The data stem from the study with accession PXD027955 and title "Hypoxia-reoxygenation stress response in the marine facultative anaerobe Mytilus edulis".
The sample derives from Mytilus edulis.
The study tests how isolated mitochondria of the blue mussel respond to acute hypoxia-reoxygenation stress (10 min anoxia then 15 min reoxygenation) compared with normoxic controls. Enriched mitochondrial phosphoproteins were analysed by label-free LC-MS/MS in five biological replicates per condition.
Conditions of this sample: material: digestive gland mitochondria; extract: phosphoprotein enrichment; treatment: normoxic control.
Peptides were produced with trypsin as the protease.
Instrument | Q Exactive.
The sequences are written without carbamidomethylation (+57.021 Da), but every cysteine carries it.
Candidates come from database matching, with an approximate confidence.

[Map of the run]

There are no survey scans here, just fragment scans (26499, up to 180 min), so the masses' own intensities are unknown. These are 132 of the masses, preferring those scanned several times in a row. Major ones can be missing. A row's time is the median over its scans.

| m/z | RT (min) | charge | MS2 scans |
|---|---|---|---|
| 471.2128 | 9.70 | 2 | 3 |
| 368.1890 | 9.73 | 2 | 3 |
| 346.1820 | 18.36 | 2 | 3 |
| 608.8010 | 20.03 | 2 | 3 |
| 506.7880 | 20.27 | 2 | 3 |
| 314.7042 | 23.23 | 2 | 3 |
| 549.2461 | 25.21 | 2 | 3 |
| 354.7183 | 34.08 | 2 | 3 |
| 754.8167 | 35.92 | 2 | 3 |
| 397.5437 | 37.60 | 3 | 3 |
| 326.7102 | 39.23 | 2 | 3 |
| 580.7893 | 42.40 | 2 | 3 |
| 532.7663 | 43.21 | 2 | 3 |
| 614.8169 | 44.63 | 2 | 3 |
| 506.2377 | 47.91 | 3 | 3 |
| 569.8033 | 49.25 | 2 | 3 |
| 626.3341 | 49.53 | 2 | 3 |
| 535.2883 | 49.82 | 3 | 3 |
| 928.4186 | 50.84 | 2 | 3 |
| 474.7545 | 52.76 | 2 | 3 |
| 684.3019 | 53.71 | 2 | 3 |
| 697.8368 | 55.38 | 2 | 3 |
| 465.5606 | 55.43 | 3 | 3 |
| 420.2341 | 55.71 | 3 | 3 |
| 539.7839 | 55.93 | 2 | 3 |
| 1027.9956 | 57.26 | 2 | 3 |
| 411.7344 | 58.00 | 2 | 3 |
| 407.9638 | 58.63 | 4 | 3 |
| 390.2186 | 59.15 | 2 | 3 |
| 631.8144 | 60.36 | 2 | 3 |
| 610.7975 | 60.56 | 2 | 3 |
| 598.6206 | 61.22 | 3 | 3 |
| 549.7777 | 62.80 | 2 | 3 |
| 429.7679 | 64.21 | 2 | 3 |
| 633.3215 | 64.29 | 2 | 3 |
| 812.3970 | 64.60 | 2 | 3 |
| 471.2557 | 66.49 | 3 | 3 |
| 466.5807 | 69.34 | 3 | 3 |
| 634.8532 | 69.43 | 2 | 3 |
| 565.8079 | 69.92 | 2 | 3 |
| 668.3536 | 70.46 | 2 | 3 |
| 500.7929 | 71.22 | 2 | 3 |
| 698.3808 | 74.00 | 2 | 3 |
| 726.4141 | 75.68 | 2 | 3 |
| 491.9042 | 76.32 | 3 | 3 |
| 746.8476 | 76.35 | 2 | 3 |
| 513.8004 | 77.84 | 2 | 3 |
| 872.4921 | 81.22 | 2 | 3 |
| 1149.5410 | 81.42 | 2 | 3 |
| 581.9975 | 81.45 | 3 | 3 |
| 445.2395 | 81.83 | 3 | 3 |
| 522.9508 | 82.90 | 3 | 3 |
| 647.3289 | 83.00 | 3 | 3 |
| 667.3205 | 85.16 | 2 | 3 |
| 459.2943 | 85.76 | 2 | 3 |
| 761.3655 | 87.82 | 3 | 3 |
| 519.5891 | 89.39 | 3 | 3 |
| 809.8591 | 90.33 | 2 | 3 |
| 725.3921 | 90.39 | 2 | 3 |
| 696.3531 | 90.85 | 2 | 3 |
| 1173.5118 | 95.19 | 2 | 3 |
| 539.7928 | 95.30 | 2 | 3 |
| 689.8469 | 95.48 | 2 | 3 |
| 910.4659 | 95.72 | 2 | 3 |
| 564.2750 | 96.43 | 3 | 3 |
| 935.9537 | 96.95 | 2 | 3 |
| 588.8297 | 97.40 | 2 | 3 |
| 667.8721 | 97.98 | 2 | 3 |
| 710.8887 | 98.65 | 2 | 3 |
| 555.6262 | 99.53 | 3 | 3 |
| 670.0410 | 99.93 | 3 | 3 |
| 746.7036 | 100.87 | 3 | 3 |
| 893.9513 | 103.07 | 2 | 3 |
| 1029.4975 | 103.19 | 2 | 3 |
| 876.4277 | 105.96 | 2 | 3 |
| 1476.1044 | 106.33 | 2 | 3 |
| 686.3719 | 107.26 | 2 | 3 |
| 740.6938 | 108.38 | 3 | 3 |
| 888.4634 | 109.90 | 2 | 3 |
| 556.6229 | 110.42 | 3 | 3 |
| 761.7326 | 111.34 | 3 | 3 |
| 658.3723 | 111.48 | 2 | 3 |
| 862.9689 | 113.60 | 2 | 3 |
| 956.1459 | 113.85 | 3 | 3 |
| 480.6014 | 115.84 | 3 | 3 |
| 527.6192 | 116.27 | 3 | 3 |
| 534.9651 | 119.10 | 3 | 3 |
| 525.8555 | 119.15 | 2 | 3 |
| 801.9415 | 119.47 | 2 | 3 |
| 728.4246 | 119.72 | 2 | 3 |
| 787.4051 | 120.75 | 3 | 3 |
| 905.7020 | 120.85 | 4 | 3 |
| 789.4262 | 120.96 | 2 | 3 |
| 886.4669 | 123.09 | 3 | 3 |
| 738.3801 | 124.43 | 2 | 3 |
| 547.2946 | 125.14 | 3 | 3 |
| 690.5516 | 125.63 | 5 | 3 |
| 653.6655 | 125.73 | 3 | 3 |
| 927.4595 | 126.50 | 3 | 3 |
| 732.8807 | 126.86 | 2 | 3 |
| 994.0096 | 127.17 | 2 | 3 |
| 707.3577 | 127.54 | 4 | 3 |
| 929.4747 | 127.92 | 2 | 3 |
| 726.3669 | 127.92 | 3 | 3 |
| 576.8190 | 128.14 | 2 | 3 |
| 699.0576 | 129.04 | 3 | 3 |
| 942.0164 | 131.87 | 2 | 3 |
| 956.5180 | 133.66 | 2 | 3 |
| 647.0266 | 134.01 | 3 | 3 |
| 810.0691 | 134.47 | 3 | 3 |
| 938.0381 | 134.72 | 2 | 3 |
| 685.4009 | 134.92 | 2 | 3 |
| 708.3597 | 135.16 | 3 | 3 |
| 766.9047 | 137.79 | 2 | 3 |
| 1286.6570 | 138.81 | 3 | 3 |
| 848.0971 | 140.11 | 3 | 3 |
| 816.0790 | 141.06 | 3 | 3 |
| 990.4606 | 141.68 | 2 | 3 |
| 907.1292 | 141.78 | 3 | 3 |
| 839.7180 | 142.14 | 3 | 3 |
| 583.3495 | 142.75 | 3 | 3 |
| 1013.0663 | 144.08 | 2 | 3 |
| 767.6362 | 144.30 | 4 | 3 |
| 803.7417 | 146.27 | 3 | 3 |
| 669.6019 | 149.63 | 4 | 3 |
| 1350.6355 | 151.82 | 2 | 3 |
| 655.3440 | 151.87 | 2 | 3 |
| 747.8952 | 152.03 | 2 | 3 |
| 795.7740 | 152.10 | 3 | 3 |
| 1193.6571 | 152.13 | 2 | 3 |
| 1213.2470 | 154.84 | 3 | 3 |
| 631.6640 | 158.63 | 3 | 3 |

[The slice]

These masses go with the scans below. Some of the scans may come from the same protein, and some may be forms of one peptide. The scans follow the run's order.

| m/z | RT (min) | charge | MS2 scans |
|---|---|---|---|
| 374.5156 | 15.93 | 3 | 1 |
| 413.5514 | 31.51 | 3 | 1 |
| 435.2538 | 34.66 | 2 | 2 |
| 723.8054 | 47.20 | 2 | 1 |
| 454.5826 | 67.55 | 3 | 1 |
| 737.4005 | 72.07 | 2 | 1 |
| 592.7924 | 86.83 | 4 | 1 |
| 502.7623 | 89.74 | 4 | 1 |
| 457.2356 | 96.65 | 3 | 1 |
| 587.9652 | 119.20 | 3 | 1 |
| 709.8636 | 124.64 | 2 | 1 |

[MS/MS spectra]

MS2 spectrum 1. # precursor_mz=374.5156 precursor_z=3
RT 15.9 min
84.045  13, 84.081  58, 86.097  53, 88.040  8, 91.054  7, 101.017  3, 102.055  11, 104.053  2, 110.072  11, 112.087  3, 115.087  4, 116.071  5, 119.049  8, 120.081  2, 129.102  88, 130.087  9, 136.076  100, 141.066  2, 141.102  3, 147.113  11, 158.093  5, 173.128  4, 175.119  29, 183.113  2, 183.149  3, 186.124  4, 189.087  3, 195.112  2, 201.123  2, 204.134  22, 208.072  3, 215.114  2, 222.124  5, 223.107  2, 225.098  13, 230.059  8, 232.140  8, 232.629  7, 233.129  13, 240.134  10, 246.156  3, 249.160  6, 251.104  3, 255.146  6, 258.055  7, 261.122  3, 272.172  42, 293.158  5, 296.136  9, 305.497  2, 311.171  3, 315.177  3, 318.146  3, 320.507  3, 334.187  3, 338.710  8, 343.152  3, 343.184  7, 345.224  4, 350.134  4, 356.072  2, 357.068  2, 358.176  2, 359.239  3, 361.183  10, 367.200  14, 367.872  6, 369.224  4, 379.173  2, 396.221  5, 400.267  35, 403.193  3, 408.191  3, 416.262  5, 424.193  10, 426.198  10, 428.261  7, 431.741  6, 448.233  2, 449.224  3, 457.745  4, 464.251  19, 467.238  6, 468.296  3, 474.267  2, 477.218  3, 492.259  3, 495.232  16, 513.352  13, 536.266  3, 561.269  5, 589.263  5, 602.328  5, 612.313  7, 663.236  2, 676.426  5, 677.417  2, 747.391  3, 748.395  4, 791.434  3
Interpretation: SHAAGAYPYGK, 99%
Peak labels: Imm-K-NH3 (84.081) | Imm-H (110.072) | y1-H2O (129.102) | y1-NH3 (130.087) | Imm-Y (136.076) | y1 (147.113) | y2-H2O (186.124) | y2 (204.134) | b2 (225.098) | y4²⁺ (232.629) | b3 (296.136) | int(PYG) (318.146) | y3 (367.200) | b5 (424.193) | y9²⁺ (449.224) | y4 (464.251) | a6 (467.238) | b6-H2O (477.218) | b6 (495.232) | p²⁺ (561.269)

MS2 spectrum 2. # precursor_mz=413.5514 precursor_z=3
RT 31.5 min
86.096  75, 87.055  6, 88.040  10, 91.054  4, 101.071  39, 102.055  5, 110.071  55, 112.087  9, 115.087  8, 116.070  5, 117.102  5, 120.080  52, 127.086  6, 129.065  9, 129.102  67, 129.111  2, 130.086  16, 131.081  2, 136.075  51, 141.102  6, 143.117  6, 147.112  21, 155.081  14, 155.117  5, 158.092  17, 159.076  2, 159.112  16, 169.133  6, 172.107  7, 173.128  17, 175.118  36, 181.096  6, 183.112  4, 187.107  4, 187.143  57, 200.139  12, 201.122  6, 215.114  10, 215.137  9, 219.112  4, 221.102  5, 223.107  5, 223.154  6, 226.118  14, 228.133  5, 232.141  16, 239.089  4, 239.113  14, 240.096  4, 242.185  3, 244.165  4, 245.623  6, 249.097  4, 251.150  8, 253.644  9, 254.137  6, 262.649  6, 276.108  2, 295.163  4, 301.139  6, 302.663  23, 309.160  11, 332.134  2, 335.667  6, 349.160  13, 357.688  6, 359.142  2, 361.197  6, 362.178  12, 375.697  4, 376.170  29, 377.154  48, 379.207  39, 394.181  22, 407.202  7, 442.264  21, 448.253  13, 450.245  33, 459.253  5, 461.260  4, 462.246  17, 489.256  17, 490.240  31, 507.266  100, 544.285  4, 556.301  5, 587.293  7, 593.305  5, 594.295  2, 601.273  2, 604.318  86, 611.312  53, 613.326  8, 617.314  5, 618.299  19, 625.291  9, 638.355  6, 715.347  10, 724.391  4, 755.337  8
Interpretation: QQHLQPGAFGR, 99%
Peak labels: Imm-L/I (86.096) | a1 (101.071) | Imm-H (110.071) | Imm-R-NH3 (112.087) | Imm-F (120.080) | int(PG-CO) (127.086) | int(GA) (129.065) | Imm-R (129.111) | int(PG) (155.081) | y1-NH3 (158.092) | y1 (175.118) | y2-NH3 (215.114) | int(AF) (219.112) | int(HL-CO) (223.154) | int(QP) (226.118) | y2 (232.141) | b2-H2O (239.113) | b2-NH3 (240.096) | b4-NH3²⁺ (245.623) | int(HL) (251.150) | b4²⁺ (254.137) | y6²⁺ (302.663) | b5-H2O²⁺ (309.160) | b6-H2O²⁺ (357.688) | y3-H2O (361.197) | y3-NH3 (362.178) | b3-H2O (376.170) | b3-NH3 (377.154) | y3 (379.207) | b3 (394.181) | y4 (450.245) | b4-H2O (489.256) | b4-NH3 (490.240) | b4 (507.266) | y6-NH3 (587.293) | y6 (604.318) | b5-H2O (617.314) | b5-NH3 (618.299) | b6-NH3 (715.347)

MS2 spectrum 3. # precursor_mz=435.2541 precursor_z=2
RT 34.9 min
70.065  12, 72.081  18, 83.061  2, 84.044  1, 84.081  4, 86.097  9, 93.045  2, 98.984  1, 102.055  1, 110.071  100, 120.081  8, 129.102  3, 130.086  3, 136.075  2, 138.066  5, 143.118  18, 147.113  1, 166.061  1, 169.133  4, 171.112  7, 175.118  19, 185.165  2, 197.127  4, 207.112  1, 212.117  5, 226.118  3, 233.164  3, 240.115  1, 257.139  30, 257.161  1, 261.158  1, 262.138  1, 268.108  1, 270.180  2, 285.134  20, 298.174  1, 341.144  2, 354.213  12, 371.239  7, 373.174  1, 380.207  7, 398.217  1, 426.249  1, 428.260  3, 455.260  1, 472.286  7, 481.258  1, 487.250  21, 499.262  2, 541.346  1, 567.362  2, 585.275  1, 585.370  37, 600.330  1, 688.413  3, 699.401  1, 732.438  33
Interpretation: HFLTPVR, 99%
Peak labels: Imm-P (70.065) | Imm-V (72.081) | Imm-L/I (86.097) | Imm-H (110.071) | Imm-F (120.081) | int(PV-CO) (169.133) | y1 (175.118) | int(PV) (197.127) | int(FL-CO) (233.164) | a2 (257.139) | y2-NH3 (257.161) | int(FL) (261.158) | b2 (285.134) | int(TPV) (298.174) | y3-NH3 (354.213) | y3 (371.239) | b3-H2O (380.207) | b3 (398.217) | p-H2O²⁺ (426.249) | y4-NH3 (455.260) | y4 (472.286) | b4-H2O (481.258) | b4 (499.262) | y5-H2O (567.362) | y5 (585.370) | y6 (732.438)

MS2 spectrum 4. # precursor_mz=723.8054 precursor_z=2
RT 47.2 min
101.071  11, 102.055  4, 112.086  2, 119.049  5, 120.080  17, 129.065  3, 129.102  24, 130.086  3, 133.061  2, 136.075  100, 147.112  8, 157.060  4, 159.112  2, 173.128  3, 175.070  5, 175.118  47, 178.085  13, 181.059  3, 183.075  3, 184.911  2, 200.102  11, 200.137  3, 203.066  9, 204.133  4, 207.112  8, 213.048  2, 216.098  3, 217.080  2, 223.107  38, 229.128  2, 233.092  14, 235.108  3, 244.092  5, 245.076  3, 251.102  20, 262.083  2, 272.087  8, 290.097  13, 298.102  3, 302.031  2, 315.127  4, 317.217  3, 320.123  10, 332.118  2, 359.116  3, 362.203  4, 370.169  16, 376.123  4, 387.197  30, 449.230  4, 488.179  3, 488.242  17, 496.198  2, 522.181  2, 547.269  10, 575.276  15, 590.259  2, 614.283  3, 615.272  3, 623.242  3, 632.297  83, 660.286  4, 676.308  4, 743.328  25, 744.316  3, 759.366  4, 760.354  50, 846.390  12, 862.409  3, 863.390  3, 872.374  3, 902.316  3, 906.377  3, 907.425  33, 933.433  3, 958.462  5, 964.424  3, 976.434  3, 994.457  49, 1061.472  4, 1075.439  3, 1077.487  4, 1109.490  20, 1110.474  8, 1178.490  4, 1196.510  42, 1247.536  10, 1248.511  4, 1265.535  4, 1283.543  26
Interpretation: YSSDSFQGSTPDR, 90%
Peak labels: Imm-Q (101.071) | Imm-R-NH3 (112.086) | Imm-F (120.080) | Imm-Y (136.075) | int(SS-H2O) (157.060) | int(SS) (175.070) | y1 (175.118) | int(SD) (203.066) | int(SF-CO) (207.112) | a2 (223.107) | b2-H2O (233.092) | int(SF) (235.108) | b2 (251.102) | int(SSD-H2O) (272.087) | int(SSD) (290.097) | b3-H2O (320.123) | y3-NH3 (370.169) | y3 (387.197) | y4 (488.242) | b5-H2O (522.181) | y5 (575.276) | y6-H2O (614.283) | y6-NH3 (615.272) | y6 (632.297) | y7-NH3 (743.328) | y7 (760.354) | y8 (907.425) | y9 (994.457) | y10 (1109.490) | y11 (1196.510) | y12-H2O (1265.535) | y12 (1283.543)

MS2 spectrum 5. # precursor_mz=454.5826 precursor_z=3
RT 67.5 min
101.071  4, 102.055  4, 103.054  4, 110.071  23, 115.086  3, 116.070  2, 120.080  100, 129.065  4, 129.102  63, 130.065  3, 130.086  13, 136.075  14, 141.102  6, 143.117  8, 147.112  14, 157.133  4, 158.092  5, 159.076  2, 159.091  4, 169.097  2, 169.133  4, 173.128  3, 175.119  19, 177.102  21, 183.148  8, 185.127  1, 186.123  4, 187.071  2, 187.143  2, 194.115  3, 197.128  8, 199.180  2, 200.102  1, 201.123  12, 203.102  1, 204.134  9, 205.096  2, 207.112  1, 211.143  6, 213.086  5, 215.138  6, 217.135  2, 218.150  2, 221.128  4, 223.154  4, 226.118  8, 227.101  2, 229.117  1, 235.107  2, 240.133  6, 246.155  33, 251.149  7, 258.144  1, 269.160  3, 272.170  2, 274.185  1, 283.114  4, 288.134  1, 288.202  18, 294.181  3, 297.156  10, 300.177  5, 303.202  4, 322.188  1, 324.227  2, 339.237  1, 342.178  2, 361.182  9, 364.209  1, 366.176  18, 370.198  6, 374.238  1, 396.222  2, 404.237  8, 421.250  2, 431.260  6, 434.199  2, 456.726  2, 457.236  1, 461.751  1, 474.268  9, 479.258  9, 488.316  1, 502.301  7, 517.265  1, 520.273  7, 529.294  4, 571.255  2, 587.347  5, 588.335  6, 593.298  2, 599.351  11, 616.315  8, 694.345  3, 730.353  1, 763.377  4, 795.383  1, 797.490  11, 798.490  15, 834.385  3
Interpretation: DIHIHFPAGAVGK, 99%
Peak labels: Imm-H (110.071) | Imm-F (120.080) | y1-H2O (129.102) | y1-NH3 (130.086) | y1 (147.112) | y2-H2O (186.123) | int(AGA) (200.102) | a2 (201.123) | y2 (204.134) | int(PAG) (226.118) | b2 (229.117) | b4²⁺ (240.133) | int(PAGA) (297.156) | y7²⁺ (300.177) | y3 (303.202) | b3 (366.176) | y4 (374.238) | int(PAGAV) (396.222) | y5 (431.260) | b8-H2O²⁺ (457.236) | b4 (479.258) | y6 (502.301) | y7 (599.351) | b5 (616.315) | b6 (763.377)

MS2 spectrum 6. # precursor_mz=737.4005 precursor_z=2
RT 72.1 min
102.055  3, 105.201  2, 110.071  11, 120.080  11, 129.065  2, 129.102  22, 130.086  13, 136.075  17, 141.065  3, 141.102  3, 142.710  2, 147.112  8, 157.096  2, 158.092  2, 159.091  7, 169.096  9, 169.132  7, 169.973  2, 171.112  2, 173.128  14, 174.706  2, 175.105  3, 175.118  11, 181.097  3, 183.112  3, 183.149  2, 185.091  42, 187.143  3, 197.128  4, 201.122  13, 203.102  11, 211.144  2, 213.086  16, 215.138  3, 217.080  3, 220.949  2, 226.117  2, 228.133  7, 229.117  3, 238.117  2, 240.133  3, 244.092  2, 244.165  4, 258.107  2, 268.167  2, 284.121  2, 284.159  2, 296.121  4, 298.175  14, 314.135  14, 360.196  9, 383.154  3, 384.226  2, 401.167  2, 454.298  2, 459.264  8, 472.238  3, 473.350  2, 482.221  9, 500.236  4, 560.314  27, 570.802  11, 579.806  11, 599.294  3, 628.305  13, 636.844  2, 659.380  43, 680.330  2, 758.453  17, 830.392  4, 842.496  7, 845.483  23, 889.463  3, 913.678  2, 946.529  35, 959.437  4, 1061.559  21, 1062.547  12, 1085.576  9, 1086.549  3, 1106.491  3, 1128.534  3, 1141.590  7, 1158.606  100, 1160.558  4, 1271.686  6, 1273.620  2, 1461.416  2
Interpretation: TTLPDTSVVTVQGR, 99%
Peak labels: y1-NH3 (158.092) | int(VT-CO) (173.128) | a2 (175.105) | y1 (175.118) | int(VT-H2O) (183.112) | int(LP-CO) (183.149) | b2-H2O (185.091) | int(TL-CO) (187.143) | int(TL-H2O) (197.128) | int(VT) (201.122) | b2 (203.102) | int(LP) (211.144) | int(PD) (213.086) | int(TL) (215.138) | int(DT) (217.080) | int(VQ) (228.133) | int(PDT-H2O) (296.121) | b3-H2O (298.175) | int(PDT) (314.135) | y3 (360.196) | int(PDTS) (401.167) | y4 (459.264) | int(PDTSV) (500.236) | y5 (560.314) | y11-H2O²⁺ (570.802) | y11²⁺ (579.806) | y6 (659.380) | y7 (758.453) | y8 (845.483) | y9 (946.529) | y10 (1061.559) | y11-NH3 (1141.590) | y11 (1158.606) | y12 (1271.686)

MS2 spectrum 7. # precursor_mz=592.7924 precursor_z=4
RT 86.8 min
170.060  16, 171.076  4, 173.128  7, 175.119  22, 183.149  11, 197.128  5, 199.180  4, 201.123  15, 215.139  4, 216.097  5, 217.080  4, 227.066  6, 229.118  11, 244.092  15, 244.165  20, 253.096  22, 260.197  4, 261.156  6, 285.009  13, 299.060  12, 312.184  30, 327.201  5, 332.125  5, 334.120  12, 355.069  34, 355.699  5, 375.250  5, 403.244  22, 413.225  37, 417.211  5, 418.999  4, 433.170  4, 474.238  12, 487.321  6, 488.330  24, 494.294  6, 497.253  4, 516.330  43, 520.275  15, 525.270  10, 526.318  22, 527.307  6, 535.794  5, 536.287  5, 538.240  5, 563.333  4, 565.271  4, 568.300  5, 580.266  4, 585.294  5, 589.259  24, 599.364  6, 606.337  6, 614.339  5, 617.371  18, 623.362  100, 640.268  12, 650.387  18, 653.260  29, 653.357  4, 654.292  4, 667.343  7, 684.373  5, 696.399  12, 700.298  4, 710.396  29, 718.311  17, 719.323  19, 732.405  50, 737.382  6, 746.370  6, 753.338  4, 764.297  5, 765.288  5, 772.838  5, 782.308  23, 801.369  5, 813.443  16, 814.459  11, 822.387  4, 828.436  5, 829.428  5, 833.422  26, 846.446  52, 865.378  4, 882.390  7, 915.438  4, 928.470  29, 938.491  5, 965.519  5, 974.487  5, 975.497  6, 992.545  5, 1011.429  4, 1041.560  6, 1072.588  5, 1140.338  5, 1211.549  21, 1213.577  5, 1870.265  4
Interpretation: WM[Oxidation]SLEELHANTTDISPITHR as its M+1 isotope, 85%
Peak labels: y1 (175.119) | y5²⁺ (312.184) | b2 (334.120) | y6²⁺ (355.699) | y7-H2O²⁺ (403.244) | y3 (413.225) | y9²⁺ (520.275) | y4 (526.318) | y5-NH3 (606.337) | y5 (623.362) | y6 (710.396) | b13²⁺ (772.838) | y8 (938.491)

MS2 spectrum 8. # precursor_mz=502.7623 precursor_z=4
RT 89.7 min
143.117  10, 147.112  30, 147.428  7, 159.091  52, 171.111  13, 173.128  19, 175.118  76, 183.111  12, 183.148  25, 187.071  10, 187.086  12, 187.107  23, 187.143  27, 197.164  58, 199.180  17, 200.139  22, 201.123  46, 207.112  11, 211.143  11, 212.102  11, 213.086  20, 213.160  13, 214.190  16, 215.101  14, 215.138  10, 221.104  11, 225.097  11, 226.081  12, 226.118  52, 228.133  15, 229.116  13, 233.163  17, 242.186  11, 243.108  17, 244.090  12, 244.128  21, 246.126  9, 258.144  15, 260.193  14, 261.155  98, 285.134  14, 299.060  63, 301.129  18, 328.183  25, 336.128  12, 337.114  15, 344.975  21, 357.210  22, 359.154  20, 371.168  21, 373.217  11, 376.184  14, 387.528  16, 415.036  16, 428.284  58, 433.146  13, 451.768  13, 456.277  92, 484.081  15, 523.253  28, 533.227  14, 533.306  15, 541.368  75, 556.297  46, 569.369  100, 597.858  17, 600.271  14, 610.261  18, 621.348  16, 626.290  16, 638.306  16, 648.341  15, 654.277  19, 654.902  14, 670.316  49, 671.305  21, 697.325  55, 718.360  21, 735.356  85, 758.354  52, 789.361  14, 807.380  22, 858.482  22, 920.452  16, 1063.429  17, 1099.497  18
Interpretation: KIDVLVNQQYHFFDNK, 99%
Peak labels: y1 (147.112) | a2 (214.190) | b2 (242.186) | y2-NH3 (244.128) | y2 (261.155) | int(IDV) (328.183) | b3 (357.210) | y3-NH3 (359.154) | int(NQQ) (371.168) | y3 (376.184) | a4 (428.284) | b4 (456.277) | y4 (523.253) | a5 (541.368) | b5 (569.369) | y5 (670.316) | y6-H2O (789.361) | y6 (807.380)

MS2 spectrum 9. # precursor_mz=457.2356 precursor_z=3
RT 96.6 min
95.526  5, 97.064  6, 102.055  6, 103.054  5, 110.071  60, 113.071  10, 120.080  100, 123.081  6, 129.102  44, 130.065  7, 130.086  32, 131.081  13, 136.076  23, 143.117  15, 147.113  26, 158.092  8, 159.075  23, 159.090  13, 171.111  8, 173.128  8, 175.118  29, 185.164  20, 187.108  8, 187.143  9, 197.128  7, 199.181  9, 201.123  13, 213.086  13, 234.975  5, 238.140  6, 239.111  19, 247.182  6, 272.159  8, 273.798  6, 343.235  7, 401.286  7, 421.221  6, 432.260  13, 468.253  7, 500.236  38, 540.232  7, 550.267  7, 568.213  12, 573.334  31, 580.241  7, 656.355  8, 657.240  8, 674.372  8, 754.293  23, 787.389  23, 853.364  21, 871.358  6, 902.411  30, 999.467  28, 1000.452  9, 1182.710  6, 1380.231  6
Interpretation: TGLVPDMSHWVK, 99%
Peak labels: Imm-H (110.071) | y1-H2O (129.102) | y1-NH3 (130.086) | a2 (131.081) | y1 (147.113) | b2 (159.075) | Imm-W (159.090) | b3 (272.159) | y3 (432.260) | y8²⁺ (500.236) | int(PDMSH) (568.213) | y5 (656.355) | int(PDMSHW) (754.293) | y6 (787.389) | y7 (902.411) | y8 (999.467)

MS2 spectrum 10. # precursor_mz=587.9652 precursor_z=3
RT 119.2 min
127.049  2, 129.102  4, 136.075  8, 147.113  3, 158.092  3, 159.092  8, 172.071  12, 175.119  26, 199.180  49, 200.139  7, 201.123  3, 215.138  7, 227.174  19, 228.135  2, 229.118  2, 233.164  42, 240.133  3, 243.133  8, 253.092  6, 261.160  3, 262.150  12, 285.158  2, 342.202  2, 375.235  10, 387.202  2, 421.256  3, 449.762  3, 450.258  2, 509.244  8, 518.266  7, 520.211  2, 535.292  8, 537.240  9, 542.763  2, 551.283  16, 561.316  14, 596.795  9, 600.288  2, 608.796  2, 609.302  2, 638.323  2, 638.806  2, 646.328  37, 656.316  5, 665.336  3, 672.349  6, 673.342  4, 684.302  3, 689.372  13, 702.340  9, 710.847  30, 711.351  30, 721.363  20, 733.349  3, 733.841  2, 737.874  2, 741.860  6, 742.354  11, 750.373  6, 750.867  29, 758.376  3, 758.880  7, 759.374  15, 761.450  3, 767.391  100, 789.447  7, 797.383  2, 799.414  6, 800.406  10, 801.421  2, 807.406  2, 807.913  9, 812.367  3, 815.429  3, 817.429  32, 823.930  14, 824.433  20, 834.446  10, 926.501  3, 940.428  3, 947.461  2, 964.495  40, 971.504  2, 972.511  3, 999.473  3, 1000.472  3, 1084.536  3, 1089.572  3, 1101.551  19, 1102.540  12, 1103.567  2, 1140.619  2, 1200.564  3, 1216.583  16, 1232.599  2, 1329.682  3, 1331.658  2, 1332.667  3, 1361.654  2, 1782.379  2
Interpretation: no confident match

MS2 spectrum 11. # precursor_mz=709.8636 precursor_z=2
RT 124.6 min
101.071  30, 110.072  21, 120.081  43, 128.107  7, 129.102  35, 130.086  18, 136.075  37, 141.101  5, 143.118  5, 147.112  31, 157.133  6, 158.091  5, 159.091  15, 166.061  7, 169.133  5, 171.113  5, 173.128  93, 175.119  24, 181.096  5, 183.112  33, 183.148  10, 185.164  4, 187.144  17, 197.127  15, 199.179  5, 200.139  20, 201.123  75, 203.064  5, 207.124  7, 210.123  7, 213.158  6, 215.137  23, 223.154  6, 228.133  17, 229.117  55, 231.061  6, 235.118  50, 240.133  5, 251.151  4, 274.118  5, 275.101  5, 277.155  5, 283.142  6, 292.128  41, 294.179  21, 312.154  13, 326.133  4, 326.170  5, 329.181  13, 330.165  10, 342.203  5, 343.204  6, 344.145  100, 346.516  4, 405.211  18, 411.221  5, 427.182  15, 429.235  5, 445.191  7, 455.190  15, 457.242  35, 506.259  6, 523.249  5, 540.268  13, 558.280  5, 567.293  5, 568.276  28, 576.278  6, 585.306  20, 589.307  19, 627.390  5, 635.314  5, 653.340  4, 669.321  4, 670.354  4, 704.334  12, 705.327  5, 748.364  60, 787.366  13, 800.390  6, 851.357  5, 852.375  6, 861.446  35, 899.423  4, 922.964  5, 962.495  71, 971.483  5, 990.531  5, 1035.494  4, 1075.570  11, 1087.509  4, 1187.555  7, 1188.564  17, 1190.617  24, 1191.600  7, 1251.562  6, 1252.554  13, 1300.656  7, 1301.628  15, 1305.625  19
Interpretation: LDN[Deamidated]LTLYQYFK, 99%
Peak labels: Imm-Q (101.071) | Imm-F (120.081) | y1-H2O (129.102) | y1-NH3 (130.086) | Imm-Y (136.075) | y1 (147.112) | int(LT-CO) (187.144) | int(LT-H2O) (197.127) | a2 (201.123) | int(DN[Deamidated]-CO) (203.064) | int(LT) (215.137) | b2 (229.117) | int(DN[Deamidated]) (231.061) | y2-NH3 (277.155) | int(YQ) (292.128) | y2 (294.179) | int(N[Deamidated]LT-H2O) (312.154) | b3-H2O (326.133) | int(N[Deamidated]LT) (330.165) | b3 (344.145) | int(LYQ) (405.211) | int(DN[Deamidated]LT) (445.191) | int(YQY) (455.190) | y3 (457.242) | int(TLYQ) (506.259) | b5-H2O (540.268) | b5 (558.280) | y4-H2O (567.293) | y4-NH3 (568.276) | y4 (585.306) | b6-H2O (653.340) | y5 (748.364) | y6 (861.446) | b8 (962.495) | y8 (1075.570) | y9 (1190.617) | y10 (1305.625)

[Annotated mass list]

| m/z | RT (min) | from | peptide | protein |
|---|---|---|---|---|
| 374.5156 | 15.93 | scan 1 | SHAAGAYPYGK | Uncharacterized protein (A0A8S3TN38) |
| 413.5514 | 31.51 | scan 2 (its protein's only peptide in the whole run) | QQHLQPGAFGR | Nucleoside diphosphate-linked moiety X motif 6 (A0A8S3SU93) (rests on one peptide) |
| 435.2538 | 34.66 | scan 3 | HFLTPVR | Uncharacterized protein (A0A8S3TN38) |
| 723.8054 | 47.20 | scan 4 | YSSDSFQGSTPDR | Uncharacterized protein (A0A8S3TN38) |
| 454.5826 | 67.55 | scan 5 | DIHIHFPAGAVGK | Lon protease homolog 2, peroxisomal (A0A8S3TQY6) |
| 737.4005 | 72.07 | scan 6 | TTLPDTSVVTVQGR | Uncharacterized protein (A0A8S3TN38) |
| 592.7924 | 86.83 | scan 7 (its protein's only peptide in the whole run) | WM[Oxidation]SLEELHANTTDISPITHR as its M+1 isotope | Nucleoside diphosphate-linked moiety X motif 6 (A0A8S3SU93) (rests on one peptide) |
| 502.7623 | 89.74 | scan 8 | KIDVLVNQQYHFFDNK | Uncharacterized protein (A0A8S3TN38) |
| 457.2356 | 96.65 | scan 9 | TGLVPDMSHWVK | Uncharacterized protein (A0A8S3TN38) |
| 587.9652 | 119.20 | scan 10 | unknown | - |
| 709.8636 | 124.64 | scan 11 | LDN[Deamidated]LTLYQYFK | Uncharacterized protein (A0A8S3TN38) |

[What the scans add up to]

- Scans 1, 3, 4, 6, 8, 9 and 11: 7 peptides of Uncharacterized protein (MEDL_47722, A0A8S3TN38). These scans cover residues 779-789, 861-867, 1493-1528, 1595-1608 and 1659-1674 of its 1950 residues.
- Scans 2 and 7: 2 peptides of Nucleoside diphosphate-linked moiety X motif 6 (MEDL_36515, A0A8S3SU93). These scans cover residues 271-281 and 309-328 of its 368 residues.